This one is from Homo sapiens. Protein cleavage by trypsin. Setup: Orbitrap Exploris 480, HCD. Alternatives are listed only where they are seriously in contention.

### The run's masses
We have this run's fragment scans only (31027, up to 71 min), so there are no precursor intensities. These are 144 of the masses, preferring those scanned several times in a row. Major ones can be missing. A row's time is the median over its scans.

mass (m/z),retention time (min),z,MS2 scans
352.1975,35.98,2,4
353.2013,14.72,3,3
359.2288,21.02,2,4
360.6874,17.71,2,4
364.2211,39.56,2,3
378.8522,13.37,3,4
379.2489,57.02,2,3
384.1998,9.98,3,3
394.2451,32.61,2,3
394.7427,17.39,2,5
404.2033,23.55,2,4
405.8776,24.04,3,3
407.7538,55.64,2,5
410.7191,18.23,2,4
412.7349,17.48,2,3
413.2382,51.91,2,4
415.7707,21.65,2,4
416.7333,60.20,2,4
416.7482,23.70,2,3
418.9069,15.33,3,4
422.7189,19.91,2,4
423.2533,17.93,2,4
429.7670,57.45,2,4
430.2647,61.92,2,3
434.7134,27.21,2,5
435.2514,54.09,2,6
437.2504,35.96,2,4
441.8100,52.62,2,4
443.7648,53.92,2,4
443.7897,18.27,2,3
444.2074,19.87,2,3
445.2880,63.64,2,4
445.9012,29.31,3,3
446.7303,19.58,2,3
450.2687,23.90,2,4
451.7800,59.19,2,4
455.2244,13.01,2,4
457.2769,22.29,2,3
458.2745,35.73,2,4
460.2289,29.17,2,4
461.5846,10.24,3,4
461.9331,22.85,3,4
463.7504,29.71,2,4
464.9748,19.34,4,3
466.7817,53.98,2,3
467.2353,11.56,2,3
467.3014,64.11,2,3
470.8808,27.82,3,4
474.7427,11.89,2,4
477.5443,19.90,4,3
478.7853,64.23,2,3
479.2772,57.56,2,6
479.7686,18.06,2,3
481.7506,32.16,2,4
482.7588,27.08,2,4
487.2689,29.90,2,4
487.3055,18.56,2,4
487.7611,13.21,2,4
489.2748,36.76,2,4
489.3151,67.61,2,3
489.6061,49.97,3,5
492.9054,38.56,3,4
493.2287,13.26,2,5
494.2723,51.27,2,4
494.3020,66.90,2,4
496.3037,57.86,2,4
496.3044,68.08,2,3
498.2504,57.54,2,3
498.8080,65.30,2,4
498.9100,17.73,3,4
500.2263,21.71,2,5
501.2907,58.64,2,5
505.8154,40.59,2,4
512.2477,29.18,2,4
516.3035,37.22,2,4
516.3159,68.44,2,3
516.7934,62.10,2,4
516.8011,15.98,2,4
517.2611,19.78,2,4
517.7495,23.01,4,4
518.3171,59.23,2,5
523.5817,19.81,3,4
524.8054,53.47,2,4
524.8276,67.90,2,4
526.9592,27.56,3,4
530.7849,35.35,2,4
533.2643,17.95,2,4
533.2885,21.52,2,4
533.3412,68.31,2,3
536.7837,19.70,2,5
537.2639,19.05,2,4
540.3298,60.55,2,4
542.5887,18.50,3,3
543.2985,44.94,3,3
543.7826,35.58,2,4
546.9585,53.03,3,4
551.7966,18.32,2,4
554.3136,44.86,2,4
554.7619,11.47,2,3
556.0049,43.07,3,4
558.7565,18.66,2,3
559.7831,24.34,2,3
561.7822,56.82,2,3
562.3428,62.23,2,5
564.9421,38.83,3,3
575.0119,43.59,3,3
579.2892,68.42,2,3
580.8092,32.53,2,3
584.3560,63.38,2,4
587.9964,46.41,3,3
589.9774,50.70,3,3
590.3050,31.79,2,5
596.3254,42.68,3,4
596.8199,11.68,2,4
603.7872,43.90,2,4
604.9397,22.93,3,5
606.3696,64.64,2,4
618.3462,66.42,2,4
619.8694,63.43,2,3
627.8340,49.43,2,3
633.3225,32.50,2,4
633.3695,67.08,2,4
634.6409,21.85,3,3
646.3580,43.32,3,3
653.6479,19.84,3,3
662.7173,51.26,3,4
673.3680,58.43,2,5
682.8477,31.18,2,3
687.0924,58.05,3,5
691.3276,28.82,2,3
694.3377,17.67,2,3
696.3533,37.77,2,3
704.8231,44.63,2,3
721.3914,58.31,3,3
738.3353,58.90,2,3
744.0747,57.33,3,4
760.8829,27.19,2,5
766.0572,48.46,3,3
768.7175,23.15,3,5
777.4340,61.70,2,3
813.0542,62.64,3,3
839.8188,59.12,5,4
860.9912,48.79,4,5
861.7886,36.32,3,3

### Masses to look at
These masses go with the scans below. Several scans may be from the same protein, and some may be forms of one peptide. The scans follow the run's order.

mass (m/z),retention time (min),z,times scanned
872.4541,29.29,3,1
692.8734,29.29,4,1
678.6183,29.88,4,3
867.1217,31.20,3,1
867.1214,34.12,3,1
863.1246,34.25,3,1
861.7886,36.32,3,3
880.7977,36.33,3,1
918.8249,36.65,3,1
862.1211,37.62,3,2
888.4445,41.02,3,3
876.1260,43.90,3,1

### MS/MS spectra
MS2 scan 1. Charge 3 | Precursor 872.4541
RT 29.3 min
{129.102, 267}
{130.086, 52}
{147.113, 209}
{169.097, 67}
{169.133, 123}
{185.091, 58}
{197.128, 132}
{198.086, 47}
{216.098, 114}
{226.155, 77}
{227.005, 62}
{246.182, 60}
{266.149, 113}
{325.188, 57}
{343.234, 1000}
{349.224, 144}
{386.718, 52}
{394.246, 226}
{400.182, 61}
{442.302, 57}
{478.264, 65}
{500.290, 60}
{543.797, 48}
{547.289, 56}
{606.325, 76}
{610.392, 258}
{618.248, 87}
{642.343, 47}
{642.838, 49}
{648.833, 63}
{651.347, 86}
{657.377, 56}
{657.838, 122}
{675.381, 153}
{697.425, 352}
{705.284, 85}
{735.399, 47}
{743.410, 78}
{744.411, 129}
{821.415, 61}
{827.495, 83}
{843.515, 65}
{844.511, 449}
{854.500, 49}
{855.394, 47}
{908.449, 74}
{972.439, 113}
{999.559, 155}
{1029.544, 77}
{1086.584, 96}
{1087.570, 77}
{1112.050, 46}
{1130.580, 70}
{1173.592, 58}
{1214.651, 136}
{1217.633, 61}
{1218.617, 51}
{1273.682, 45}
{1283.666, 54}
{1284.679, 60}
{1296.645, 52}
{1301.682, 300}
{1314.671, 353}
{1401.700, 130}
Marked peaks: {"147.113": "y1 +K", "246.182": "y2 +V", "343.234": "y3 +P", "442.302": "y4 +V", "610.392": "y6 +PA", "697.425": "y7 +S", "1029.544": "y9 +NW[Dioxidation]", "1130.580": "y10 +T", "1314.671": "y12 +PS", "657.838": "y12^2", "1401.700": "y13 +S", "226.155": "b2 +KP", "394.246": "b4 +PA", "675.381": "b7 +PPS", "386.718": "b8^2 +P", "999.559": "b10 +VQ", "500.290": "b10^2", "1086.584": "b11 +S", "543.797": "b11^2", "1214.651": "b12 +Q", "1301.682": "b13 +S", "651.347": "b13^2", "129.102": "y1-H2O", "130.086": "y1-NH3", "1296.645": "y12-H2O", "648.833": "y12-H2O^2", "657.377": "b7-H2O", "1283.666": "b13-H2O", "642.343": "b13-H2O^2", "642.838": "b13-NH3^2", "1273.682": "a13", "169.097": "int PA", "169.133": "int PV-CO", "185.091": "int PS", "197.128": "int PV", "198.086": "int QS-H2O", "216.098": "int QS", "266.149": "int PPA", "325.188": "int PVQ", "400.182": "int SQSP", "478.264": "int PPSPV", "547.289": "int PPAPPS", "606.325": "int PPSPVQ", "618.248": "int PSTNW[Dioxidation]", "705.284": "int PSTNW[Dioxidation]S", "1284.679": "b13-H2O isotope"}
ID: KPPAPPSPVQSQSPSTNW[Dioxidation]SPAVPVK [fairly confident]
From: Serine/arginine repetitive matrix protein 1 (SRRM1, Q8IYB3)

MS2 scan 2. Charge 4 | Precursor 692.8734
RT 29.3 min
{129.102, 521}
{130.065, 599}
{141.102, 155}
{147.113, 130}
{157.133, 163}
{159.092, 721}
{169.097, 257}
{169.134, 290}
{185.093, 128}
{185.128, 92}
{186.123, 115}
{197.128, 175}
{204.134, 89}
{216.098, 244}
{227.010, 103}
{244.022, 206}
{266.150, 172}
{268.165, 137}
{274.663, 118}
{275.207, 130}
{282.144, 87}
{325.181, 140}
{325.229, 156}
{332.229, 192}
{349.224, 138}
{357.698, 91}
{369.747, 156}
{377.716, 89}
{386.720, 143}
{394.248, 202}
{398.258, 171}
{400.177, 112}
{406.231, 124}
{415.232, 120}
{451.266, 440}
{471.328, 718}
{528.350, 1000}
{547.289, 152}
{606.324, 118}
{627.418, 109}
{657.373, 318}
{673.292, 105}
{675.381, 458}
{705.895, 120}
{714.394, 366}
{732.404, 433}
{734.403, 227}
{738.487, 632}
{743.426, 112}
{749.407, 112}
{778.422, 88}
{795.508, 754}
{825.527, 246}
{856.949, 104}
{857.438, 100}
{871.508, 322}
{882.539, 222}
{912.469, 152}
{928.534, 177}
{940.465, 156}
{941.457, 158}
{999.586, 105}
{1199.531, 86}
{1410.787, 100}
Marked peaks: -
ID: none found

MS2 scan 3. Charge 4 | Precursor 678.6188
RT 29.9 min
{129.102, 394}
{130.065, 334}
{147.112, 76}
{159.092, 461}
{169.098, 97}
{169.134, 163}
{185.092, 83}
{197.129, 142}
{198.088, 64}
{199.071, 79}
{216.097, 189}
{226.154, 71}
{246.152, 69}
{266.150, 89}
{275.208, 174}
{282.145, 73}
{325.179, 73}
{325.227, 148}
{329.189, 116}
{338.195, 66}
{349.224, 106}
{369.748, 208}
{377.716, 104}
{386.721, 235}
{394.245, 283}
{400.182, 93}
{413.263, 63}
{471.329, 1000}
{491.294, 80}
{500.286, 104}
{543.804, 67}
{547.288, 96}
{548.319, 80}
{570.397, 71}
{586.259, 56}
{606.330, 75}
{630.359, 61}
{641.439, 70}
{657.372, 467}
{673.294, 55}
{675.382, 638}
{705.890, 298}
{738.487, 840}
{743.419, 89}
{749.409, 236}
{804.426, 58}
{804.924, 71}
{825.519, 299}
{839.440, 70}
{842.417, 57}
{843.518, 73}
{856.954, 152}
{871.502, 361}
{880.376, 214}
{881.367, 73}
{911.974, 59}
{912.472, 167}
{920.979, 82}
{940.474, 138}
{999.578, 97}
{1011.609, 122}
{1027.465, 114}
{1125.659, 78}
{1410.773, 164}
Compared with scan 1, the neutral mass is about 96.11 Da heavier. The peaks in common include scan 1's b2, b4, b7, b8^2, b10^2, b11^2 and y1. Shifted by that mass, divided by the ion's charge: scan 1's y12 to 1410.773 (y13 here), y12^2 to 705.890 (y13^2 here).
Marked peaks: {"147.112": "y1 +K", "275.208": "y2 +K", "471.329": "y4 +PV", "570.397": "y5 +V", "641.439": "y6 +A", "738.487": "y7 +P", "369.748": "y7^2", "825.519": "y8 +S", "413.263": "y8^2", "1410.773": "y13", "705.890": "y13^2", "749.409": "y14^2 +S", "856.954": "y16^2 +SQ", "920.979": "y17^2 +Q", "226.154": "b2 +KP", "394.245": "b4 +PA", "491.294": "b5 +P", "246.152": "b5^2", "675.382": "b7 +PS", "338.195": "b7^2", "386.721": "b8^2 +P", "871.502": "b9 +V", "500.286": "b10^2 +Q", "543.804": "b11^2 +S", "129.102": "y1-H2O", "804.426": "y15-H2O^2", "804.924": "y15-NH3^2", "911.974": "y17-H2O^2", "912.472": "y17-NH3^2", "329.189": "b7-H2O^2", "377.716": "b8-H2O^2", "842.417": "b17-NH3^2", "169.098": "int PA", "169.134": "int PV-CO", "185.092": "int PS", "197.129": "int PV", "198.088": "int QS-H2O", "216.097": "int QS", "266.150": "int PPA", "282.145": "int PPS", "400.182": "int SQSP", "547.288": "int PPAPPS", "586.259": "int PSTNW", "673.294": "int PSTNWS", "159.092": "immonium W"}
ID: KPPAPPSPVQSQSPSTNWSPAVPVKK [confident]
From: Serine/arginine repetitive matrix protein 1 (SRRM1, Q8IYB3)

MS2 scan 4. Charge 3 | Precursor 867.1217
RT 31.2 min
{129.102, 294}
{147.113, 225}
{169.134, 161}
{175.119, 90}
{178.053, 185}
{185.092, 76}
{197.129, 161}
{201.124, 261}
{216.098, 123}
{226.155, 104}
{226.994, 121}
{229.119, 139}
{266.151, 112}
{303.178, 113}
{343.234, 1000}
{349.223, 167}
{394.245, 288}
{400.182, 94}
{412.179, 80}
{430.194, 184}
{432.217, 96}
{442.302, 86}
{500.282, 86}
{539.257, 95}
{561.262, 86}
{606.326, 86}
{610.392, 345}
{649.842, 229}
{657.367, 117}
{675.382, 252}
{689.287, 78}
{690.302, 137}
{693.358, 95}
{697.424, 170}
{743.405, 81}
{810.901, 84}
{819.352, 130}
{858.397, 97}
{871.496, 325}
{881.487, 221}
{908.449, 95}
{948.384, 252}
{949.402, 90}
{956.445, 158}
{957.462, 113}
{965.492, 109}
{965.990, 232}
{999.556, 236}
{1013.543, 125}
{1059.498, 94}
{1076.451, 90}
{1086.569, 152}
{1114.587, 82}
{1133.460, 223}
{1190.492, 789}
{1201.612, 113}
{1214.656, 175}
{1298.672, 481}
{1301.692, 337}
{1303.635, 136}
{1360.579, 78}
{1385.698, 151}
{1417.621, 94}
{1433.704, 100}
Against scan 1, the neutral mass is about 16.00 Da lighter. Shared peaks include scan 1's b10^2, b12, b13, y1, y3, y4, y6 and y7. Shifted by that mass, divided by the ion's charge: scan 1's y9 to 1013.543, y10 to 1114.587, y12 to 1298.672, y12^2 to 649.842, y13 to 1385.698.
Marked peaks: {"147.113": "y1 +K", "343.234": "y3 +PV", "442.302": "y4 +V", "610.392": "y6 +PA", "697.424": "y7 +S", "1013.543": "y9 +NW[Oxidation]", "1114.587": "y10 +T", "1201.612": "y11 +S", "1298.672": "y12 +P", "649.842": "y12^2", "1385.698": "y13 +S", "693.358": "y13^2", "226.155": "b2 +KP", "394.245": "b4 +PA", "675.382": "b7 +PPS", "871.496": "b9 +PV", "999.556": "b10 +Q", "500.282": "b10^2", "1214.656": "b12 +SQ", "1301.692": "b13 +S", "129.102": "y1-H2O", "881.487": "y8-H2O", "657.367": "b7-H2O", "169.134": "int PV-CO", "185.092": "int PS", "197.129": "int PV", "216.098": "int QS", "266.151": "int PPA", "400.182": "int SQSP", "606.326": "int PPSPVQ", "689.287": "int PSTNW[Oxidation]S"}
ID: KPPAPPSPVQSQSPSTNW[Oxidation]SPAVPVK [leaning]
From: Serine/arginine repetitive matrix protein 1 (SRRM1, Q8IYB3), if the peptide is right

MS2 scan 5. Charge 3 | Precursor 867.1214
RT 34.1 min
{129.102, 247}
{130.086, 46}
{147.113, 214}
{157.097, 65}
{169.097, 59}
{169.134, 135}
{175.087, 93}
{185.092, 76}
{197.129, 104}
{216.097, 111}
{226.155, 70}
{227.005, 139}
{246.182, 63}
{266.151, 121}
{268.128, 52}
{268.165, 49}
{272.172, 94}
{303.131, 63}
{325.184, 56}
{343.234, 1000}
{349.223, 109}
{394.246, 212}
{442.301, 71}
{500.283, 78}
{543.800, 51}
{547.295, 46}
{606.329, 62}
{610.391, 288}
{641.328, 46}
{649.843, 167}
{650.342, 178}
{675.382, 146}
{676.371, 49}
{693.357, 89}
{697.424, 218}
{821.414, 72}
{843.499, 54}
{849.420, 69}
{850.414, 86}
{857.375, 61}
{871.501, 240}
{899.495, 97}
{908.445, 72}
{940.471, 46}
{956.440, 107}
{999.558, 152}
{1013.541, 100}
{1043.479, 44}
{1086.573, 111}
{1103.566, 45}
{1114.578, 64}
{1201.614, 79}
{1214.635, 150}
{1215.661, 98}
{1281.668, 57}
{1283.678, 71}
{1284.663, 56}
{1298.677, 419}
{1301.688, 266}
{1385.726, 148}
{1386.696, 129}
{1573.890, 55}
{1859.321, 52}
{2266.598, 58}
Against scan 1, this peptide measures about 16.00 Da lighter. Shared peaks include that scan's b12, b13, y1, y2, y3, y4, y6 and y7. Shifted by that mass, divided by the ion's charge: scan 1's y9 to 1013.541, y10 to 1114.578, y12 to 1298.677, y12^2 to 649.843, y13 to 1385.726.
Marked peaks: {"147.113": "y1 +K", "246.182": "y2 +V", "343.234": "y3 +P", "442.301": "y4 +V", "610.391": "y6 +PA", "697.424": "y7 +S", "349.223": "y7^2", "899.495": "y8 +W[Oxidation]", "1013.541": "y9 +N", "1114.578": "y10 +T", "1201.614": "y11 +S", "1298.677": "y12 +P", "649.843": "y12^2", "1385.726": "y13 +S", "693.357": "y13^2", "1103.566": "y21^2", "226.155": "b2 +KP", "394.246": "b4 +PA", "675.382": "b7 +PPS", "871.501": "b9 +PV", "999.558": "b10 +Q", "500.283": "b10^2", "1086.573": "b11 +S", "543.800": "b11^2", "1214.635": "b12 +Q", "1301.688": "b13 +S", "129.102": "y1-H2O", "130.086": "y1-NH3", "1281.668": "y12-NH3", "641.328": "y12-NH3^2", "1283.678": "b13-H2O", "1284.663": "b13-NH3", "157.097": "int PS-CO", "169.097": "int PA", "169.134": "int PV-CO", "185.092": "int PS", "197.129": "int PV", "216.097": "int QS", "266.151": "int PPA", "268.165": "int PAV", "303.131": "int SQS", "325.184": "int PVQ", "650.342": "y12^2 isotope"}
ID: KPPAPPSPVQSQSPSTNW[Oxidation]SPAVPVK [fairly confident]
From: Serine/arginine repetitive matrix protein 1 (SRRM1, Q8IYB3)

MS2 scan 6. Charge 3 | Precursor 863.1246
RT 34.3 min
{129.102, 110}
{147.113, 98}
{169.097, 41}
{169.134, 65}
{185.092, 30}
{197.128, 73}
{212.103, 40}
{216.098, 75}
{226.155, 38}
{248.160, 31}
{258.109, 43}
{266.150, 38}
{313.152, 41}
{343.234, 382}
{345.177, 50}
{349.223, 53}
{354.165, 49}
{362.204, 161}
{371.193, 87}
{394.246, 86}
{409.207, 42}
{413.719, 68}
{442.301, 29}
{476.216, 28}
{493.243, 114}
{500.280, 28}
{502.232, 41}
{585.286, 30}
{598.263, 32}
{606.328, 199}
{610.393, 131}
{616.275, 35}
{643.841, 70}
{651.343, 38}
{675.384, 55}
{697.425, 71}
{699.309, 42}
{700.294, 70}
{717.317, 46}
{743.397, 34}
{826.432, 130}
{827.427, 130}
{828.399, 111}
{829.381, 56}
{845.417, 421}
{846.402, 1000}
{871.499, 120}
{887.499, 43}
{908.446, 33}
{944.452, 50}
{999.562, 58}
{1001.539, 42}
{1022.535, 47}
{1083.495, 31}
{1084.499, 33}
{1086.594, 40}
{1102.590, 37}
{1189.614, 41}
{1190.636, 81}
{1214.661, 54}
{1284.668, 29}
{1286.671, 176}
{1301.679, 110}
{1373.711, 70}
Compared with scan 5, the neutral mass is about 11.99 Da lighter. Shared peaks include that scan's b11, b12, b13, y1, y3, y4, y6 and y7. Moved by the same mass: scan 5's y8 to 887.499, y9 to 1001.539, y10 to 1102.590, y11 to 1189.614, y12 to 1286.671.
Marked peaks: {"147.113": "y1 +K", "343.234": "y3 +PV", "442.301": "y4 +V", "610.393": "y6 +PA", "697.425": "y7 +S", "887.499": "y8 +W[Trp->Kynurenin]", "1001.539": "y9 +N", "1102.590": "y10 +T", "1189.614": "y11 +S", "1286.671": "y12 +P", "643.841": "y12^2", "1373.711": "y13 +S", "226.155": "b2 +KP", "394.246": "b4 +PA", "675.384": "b7 +PPS", "871.499": "b9 +PV", "999.562": "b10 +Q", "500.280": "b10^2", "1086.594": "b11 +S", "1214.661": "b12 +Q", "1301.679": "b13 +S", "651.343": "b13^2", "743.397": "b15^2 +PS", "129.102": "y1-H2O", "1284.668": "b13-NH3", "266.150": "int PPA", "313.152": "int QSP", "606.328": "int PPSPVQ"}
ID: KPPAPPSPVQSQSPSTNW[Trp->Kynurenin]SPAVPVK [fairly confident]
From: Serine/arginine repetitive matrix protein 1 (SRRM1, Q8IYB3)

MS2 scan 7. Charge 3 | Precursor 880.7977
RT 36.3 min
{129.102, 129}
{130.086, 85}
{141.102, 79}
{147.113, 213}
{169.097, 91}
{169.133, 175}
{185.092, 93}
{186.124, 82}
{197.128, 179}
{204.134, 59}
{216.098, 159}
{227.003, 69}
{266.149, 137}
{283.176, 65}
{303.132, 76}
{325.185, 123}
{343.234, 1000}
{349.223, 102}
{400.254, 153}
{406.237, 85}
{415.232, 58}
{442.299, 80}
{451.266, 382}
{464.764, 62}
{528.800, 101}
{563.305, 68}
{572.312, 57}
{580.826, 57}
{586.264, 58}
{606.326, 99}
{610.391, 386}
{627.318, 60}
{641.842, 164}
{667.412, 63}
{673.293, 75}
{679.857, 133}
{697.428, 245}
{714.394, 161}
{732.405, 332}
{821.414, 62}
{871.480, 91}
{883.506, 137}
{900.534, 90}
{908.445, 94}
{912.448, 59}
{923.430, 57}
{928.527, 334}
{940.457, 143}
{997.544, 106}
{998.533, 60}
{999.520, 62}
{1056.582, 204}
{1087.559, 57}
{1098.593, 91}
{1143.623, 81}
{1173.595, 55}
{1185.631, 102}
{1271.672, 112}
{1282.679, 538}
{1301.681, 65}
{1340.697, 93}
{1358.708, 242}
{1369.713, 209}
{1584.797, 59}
Compared with scan 1, the neutral mass is about 25.03 Da heavier. The peaks in common include scan 1's y1, y3, y4, y6 and y7.
Marked peaks: {"147.113": "y1 +K", "343.234": "y3 +PV", "442.299": "y4 +V", "610.391": "y6 +PA", "697.428": "y7 +S", "883.506": "y8 +W", "997.544": "y9 +N", "1098.593": "y10 +T", "1185.631": "y11 +S", "1282.679": "y12 +P", "641.842": "y12^2", "1369.713": "y13 +S", "1584.797": "y15 +SQ", "186.124": "b1 +[Carbamidomethyl]-K", "283.176": "b2 +P", "451.266": "b4 +PA", "732.405": "b7 +PPS", "415.232": "b8^2 +P", "928.527": "b9 +V", "464.764": "b9^2", "1056.582": "b10 +Q", "528.800": "b10^2", "1143.623": "b11 +S", "572.312": "b11^2", "1271.672": "b12 +Q", "1358.708": "b13 +S", "679.857": "b13^2", "129.102": "y1-H2O", "130.086": "y1-NH3", "266.149": "b2-NH3", "714.394": "b7-H2O", "563.305": "b11-H2O^2", "1340.697": "b13-H2O", "900.534": "a9", "141.102": "int PA-CO", "169.097": "int PA", "169.133": "int PV-CO", "185.092": "int PS", "197.128": "int PV", "216.098": "int QS", "303.132": "int SQS", "325.185": "int PVQ", "586.264": "int PSTNW", "606.326": "int PPSPVQ", "673.293": "int PSTNWS"}
ID: [Carbamidomethyl]-KPPAPPSPVQSQSPSTNWSPAVPVK [tentative]; or K[Carbamidomethyl]PPAPPSPVQSQSPSTNWSPAVPVK [doubtful]
From: Serine/arginine repetitive matrix protein 1 (SRRM1, Q8IYB3)

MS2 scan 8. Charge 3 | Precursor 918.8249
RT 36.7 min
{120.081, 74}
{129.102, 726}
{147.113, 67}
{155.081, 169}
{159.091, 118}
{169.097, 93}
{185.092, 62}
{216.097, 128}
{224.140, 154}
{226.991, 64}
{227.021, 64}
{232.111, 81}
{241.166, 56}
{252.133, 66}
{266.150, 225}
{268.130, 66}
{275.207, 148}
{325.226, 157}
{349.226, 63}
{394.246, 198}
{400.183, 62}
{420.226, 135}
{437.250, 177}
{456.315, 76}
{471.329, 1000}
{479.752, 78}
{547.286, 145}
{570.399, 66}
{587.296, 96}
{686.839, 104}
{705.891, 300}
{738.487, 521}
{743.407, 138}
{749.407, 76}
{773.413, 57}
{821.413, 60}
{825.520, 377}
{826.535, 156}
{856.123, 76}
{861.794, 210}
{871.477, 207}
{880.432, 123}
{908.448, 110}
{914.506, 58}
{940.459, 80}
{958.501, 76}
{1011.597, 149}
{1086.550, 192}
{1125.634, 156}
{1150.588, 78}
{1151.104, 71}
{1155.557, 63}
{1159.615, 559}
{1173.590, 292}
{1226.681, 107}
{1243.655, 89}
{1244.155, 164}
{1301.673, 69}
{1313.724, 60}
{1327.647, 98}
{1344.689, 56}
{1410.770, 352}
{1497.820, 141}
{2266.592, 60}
Against scan 3, this peptide measures about 43.01 Da heavier. Recurring here: scan 3's y2, y4, y5, y7, y8, y13, y13^2 and y14^2. Shifted by that mass: scan 3's b4 to 437.250, b9 to 914.506.
Marked peaks: {"147.113": "y1 +K", "275.207": "y2 +K", "471.329": "y4 +PV", "570.399": "y5 +V", "738.487": "y7 +PA", "825.520": "y8 +S", "1011.597": "y9 +W", "1125.634": "y10 +N", "1226.681": "y11 +T", "1313.724": "y12 +S", "1410.770": "y13 +P", "705.891": "y13^2", "1497.820": "y14 +S", "749.407": "y14^2", "1159.615": "y22^2", "1243.655": "y24^2 +PA", "861.794": "y25^3 +P", "437.250": "b4", "914.506": "b9", "1344.689": "b13", "129.102": "y1-H2O", "1151.104": "y22-NH3^2", "252.133": "b2-NH3", "420.226": "b4-NH3", "241.166": "a2", "169.097": "int PA", "185.092": "int PS", "216.097": "int QS", "266.150": "int PPA", "325.226": "int PVK", "400.183": "int SQSP", "547.286": "int PPAPPS", "159.091": "immonium W", "1244.155": "y24^2 isotope"}
ID: [Carbamyl]-KPPAPPSPVQSQSPSTNWSPAVPVKK [leaning]; or K[Carbamyl]PPAPPSPVQSQSPSTNWSPAVPVKK [doubtful]
From: Serine/arginine repetitive matrix protein 1 (SRRM1, Q8IYB3)

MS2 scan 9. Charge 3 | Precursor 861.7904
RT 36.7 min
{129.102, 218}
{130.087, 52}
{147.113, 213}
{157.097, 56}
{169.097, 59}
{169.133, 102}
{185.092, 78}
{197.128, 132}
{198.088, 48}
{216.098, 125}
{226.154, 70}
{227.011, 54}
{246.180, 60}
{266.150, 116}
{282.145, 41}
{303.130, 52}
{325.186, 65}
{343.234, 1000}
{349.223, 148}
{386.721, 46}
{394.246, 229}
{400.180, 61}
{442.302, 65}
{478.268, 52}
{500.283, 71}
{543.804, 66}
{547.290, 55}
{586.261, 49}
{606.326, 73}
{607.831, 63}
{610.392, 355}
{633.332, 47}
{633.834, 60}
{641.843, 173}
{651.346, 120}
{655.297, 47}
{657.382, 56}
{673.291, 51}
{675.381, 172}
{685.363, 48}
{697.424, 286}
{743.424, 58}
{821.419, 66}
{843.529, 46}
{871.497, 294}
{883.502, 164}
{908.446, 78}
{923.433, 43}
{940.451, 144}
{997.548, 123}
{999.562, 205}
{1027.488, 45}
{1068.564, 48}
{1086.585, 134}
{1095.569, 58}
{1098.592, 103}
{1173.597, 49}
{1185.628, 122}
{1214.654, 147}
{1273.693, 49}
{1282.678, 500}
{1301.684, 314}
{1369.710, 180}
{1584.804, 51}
Against scan 6, the neutral mass is about 4.00 Da lighter. Recurring here: scan 6's b12, b13, b13^2, y1, y3, y4, y6 and y7. Moved by the same mass: scan 6's y8 to 883.502, y9 to 997.548, y10 to 1098.592, y11 to 1185.628, y12 to 1282.678.
Marked peaks: {"147.113": "y1 +K", "246.180": "y2 +V", "343.234": "y3 +P", "442.302": "y4 +V", "610.392": "y6 +PA", "697.424": "y7 +S", "883.502": "y8 +W", "997.548": "y9 +N", "1098.592": "y10 +T", "1185.628": "y11 +S", "1282.678": "y12 +P", "641.843": "y12^2", "1369.710": "y13 +S", "685.363": "y13^2", "1584.804": "y15 +SQ", "1095.569": "y21^2", "226.154": "b2 +KP", "394.246": "b4 +PA", "675.381": "b7 +PPS", "386.721": "b8^2 +P", "871.497": "b9 +V", "999.562": "b10 +Q", "500.283": "b10^2", "1086.585": "b11 +S", "543.804": "b11^2", "1214.654": "b12 +Q", "607.831": "b12^2", "1301.684": "b13 +S", "651.346": "b13^2", "129.102": "y1-H2O", "130.087": "y1-NH3", "633.332": "y12-NH3^2", "1273.693": "a13", "157.097": "int PS-CO", "169.097": "int PA", "169.133": "int PV-CO", "185.092": "int PS", "197.128": "int PV", "198.088": "int QS-H2O", "216.098": "int QS", "266.150": "int PPA", "282.145": "int PPS", "303.130": "int SQS", "325.186": "int PVQ", "400.180": "int SQSP", "478.268": "int PPSPV", "547.290": "int PPAPPS", "586.261": "int PSTNW", "606.326": "int PPSPVQ", "673.291": "int PSTNWS", "633.834": "y12-NH3^2 isotope"}
ID: KPPAPPSPVQSQSPSTNWSPAVPVK [confident]
From: Serine/arginine repetitive matrix protein 1 (SRRM1, Q8IYB3)

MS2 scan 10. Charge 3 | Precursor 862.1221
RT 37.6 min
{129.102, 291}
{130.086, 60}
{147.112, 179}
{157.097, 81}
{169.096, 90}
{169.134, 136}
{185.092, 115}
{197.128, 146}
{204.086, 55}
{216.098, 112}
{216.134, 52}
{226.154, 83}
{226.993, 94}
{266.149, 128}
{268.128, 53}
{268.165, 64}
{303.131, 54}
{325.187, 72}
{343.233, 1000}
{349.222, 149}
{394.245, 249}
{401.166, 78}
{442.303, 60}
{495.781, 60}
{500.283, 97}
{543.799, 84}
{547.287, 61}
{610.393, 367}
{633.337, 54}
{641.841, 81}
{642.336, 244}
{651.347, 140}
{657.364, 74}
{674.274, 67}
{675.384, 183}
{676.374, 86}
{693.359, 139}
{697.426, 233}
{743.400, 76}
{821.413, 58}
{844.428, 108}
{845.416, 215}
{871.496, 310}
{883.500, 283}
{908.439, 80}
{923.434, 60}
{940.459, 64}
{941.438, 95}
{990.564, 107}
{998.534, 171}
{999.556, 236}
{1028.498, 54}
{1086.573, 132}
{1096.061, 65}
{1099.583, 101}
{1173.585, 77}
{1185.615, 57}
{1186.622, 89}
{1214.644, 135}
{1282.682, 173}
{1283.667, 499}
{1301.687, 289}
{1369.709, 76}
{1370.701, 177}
Relative to scan 9, this peptide measures about 1.00 Da heavier. Shared peaks include scan 9's b13, b13^2, y1, y3, y4, y6, y7 and y8. Moved by the same mass, divided by the ion's charge: scan 9's y9 to 998.534, y10 to 1099.583, y11 to 1186.622, y12 to 1283.667, y12^2 to 642.336.
Marked peaks: {"147.112": "y1 +K", "343.233": "y3 +PV", "442.303": "y4 +V", "610.393": "y6 +PA", "697.426": "y7 +S", "349.222": "y7^2", "883.500": "y8 +W", "998.534": "y9 +N[Deamidated]", "1099.583": "y10 +T", "1186.622": "y11 +S", "1283.667": "y12 +P", "642.336": "y12^2", "1370.701": "y13 +S", "1096.061": "y21^2", "226.154": "b2 +KP", "394.245": "b4 +PA", "675.384": "b7 +PPS", "871.496": "b9 +PV", "999.556": "b10 +Q", "500.283": "b10^2", "1086.573": "b11 +S", "543.799": "b11^2", "1214.644": "b12 +Q", "1301.687": "b13 +S", "651.347": "b13^2", "743.400": "b15^2 +PS", "129.102": "y1-H2O", "130.086": "y1-NH3", "633.337": "y12-H2O^2", "657.364": "b7-H2O", "157.097": "int PS-CO", "169.096": "int PA", "169.134": "int PV-CO", "185.092": "int PS", "197.128": "int PV", "216.098": "int QS", "266.149": "int PPA", "268.165": "int PAV", "303.131": "int SQS", "325.187": "int PVQ", "401.166": "int PSTN[Deamidated]", "547.287": "int PPAPPS", "674.274": "int PSTN[Deamidated]WS"}
ID: KPPAPPSPVQSQSPSTN[Deamidated]WSPAVPVK [confident]
From: Serine/arginine repetitive matrix protein 1 (SRRM1, Q8IYB3)

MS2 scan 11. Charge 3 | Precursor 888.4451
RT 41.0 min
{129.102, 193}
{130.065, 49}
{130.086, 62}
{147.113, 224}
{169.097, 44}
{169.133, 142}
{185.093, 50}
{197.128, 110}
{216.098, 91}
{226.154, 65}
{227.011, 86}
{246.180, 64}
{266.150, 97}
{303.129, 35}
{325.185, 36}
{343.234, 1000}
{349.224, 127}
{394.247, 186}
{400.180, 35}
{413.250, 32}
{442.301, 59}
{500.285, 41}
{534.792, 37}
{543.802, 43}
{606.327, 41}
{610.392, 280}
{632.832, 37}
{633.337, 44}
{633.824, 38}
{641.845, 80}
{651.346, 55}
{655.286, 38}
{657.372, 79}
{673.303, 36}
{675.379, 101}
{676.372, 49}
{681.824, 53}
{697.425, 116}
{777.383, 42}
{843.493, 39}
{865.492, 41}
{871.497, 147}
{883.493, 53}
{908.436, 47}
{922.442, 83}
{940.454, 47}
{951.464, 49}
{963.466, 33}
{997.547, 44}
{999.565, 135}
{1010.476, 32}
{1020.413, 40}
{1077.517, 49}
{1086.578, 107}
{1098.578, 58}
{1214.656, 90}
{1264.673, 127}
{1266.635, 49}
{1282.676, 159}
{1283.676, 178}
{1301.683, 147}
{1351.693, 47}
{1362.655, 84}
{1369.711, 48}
Relative to scan 9, this peptide measures about 79.96 Da heavier. Shared peaks include that scan's y2, y3, y4, y6, y7, y8, y9 and y10. Shifted by that mass, divided by the ion's charge: that scan's y12 to 1362.655, y12^2 to 681.824.
Marked peaks: {"147.113": "y1 +K", "246.180": "y2 +V", "343.234": "y3 +P", "442.301": "y4 +V", "610.392": "y6 +PA", "697.425": "y7 +S", "883.493": "y8 +W", "997.547": "y9 +N", "1098.578": "y10 +T", "1362.655": "y12 +PS[Phospho]", "681.824": "y12^2", "226.154": "b2 +KP", "394.247": "b4 +PA", "675.379": "b7 +PPS", "871.497": "b9 +PV", "999.565": "b10 +Q", "500.285": "b10^2", "1086.578": "b11 +S", "543.802": "b11^2", "1214.656": "b12 +Q", "1301.683": "b13 +S", "651.346": "b13^2", "129.102": "y1-H2O", "130.086": "y1-NH3", "865.492": "y8-H2O", "1264.673": "y12-H3PO4", "632.832": "y12-H3PO4^2", "673.303": "y12-NH3^2", "1351.693": "y13-H3PO4", "657.372": "b7-H2O", "534.792": "b11-H2O^2", "1283.676": "b13-H2O", "169.097": "int PA", "169.133": "int PV-CO", "185.093": "int PS", "197.128": "int PV", "216.098": "int QS", "266.150": "int PPA", "303.129": "int SQS", "325.185": "int PVQ", "400.180": "int SQSP", "606.327": "int PPSPVQ", "633.337": "y12-H3PO4^2 isotope"}
ID: KPPAPPSPVQSQSPS[Phospho]TNWSPAVPVK [tentative]; or KPPAPPSPVQSQSPSTNWS[Phospho]PAVPVK [tentative]
From: Serine/arginine repetitive matrix protein 1 (SRRM1, Q8IYB3)

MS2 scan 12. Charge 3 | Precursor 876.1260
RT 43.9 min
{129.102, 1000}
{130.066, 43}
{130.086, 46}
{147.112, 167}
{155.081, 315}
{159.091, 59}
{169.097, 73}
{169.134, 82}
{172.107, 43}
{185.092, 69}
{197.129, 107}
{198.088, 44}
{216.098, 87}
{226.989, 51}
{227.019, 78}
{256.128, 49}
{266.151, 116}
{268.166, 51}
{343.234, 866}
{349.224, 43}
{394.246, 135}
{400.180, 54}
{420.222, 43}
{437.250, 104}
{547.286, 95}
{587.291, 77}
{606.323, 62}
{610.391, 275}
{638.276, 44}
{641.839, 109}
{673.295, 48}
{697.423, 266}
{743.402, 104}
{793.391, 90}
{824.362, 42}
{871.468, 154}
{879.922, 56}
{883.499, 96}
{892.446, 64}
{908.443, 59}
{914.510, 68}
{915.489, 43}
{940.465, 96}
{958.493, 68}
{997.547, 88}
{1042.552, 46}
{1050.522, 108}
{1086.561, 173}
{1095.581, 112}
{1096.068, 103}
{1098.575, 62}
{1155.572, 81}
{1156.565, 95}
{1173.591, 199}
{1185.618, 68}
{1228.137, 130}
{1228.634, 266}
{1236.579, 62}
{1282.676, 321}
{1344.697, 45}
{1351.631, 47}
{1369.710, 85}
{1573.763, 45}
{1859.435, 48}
Marked peaks: {"147.112": "y1 +K", "343.234": "y3 +PV", "610.391": "y6 +PAV", "697.423": "y7 +S", "883.499": "y8 +W", "997.547": "y9 +N", "1098.575": "y10 +T", "1185.618": "y11 +S", "1282.676": "y12 +P", "641.839": "y12^2", "1369.710": "y13 +S", "1228.137": "y24^2", "172.107": "b1 +[Carbamyl]-K", "437.250": "b4 +PPA", "914.510": "b9", "1042.552": "b10 +Q", "1344.697": "b13 +SQS", "129.102": "y1-H2O", "130.086": "y1-NH3", "1086.561": "y21-H2O^2", "420.222": "b4-NH3", "169.097": "int PA", "169.134": "int PV-CO", "185.092": "int PS", "197.129": "int PV", "198.088": "int QS-H2O", "216.098": "int QS", "256.128": "int SPA", "266.151": "int PPA", "268.166": "int PAV", "400.180": "int SQSP", "547.286": "int PPAPPS", "606.323": "int PPSPVQ", "673.295": "int PSTNWS", "159.091": "immonium W", "1228.634": "y24^2 isotope"}
ID: [Carbamyl]-KPPAPPSPVQSQSPSTNWSPAVPVK [tentative]; or K[Carbamyl]PPAPPSPVQSQSPSTNWSPAVPVK [tentative]
From: Serine/arginine repetitive matrix protein 1 (SRRM1, Q8IYB3)

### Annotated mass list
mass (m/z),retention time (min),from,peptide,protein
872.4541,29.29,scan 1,KPPAPPSPVQSQSPSTNW[Dioxidation]SPAVPVK,SRRM1
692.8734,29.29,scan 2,unlabelled,-
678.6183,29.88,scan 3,KPPAPPSPVQSQSPSTNWSPAVPVKK,SRRM1
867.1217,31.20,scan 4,KPPAPPSPVQSQSPSTNW[Oxidation]SPAVPVK (uncertain),"SRRM1, if the peptide is right"
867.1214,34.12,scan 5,KPPAPPSPVQSQSPSTNW[Oxidation]SPAVPVK,SRRM1
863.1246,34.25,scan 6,KPPAPPSPVQSQSPSTNW[Trp->Kynurenin]SPAVPVK,SRRM1
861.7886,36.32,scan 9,KPPAPPSPVQSQSPSTNWSPAVPVK,SRRM1
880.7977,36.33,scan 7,[Carbamidomethyl]-KPPAPPSPVQSQSPSTNWSPAVPVK (site uncertain),SRRM1
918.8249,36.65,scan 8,[Carbamyl]-KPPAPPSPVQSQSPSTNWSPAVPVKK (site uncertain),SRRM1
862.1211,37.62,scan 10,KPPAPPSPVQSQSPSTN[Deamidated]WSPAVPVK,SRRM1
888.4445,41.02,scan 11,KPPAPPSPVQSQSPS[Phospho]TNWSPAVPVK (site uncertain),SRRM1
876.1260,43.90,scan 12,[Carbamyl]-KPPAPPSPVQSQSPSTNWSPAVPVK (site uncertain),SRRM1

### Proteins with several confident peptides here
- Scans 1, 3, 5, 6, 7, 8, 9, 10, 11 and 12: 2 peptides of Serine/arginine repetitive matrix protein 1 (SRRM1, Q8IYB3). These scans cover residues 763-788 of its 904 residues. Scan 4 may belong here too.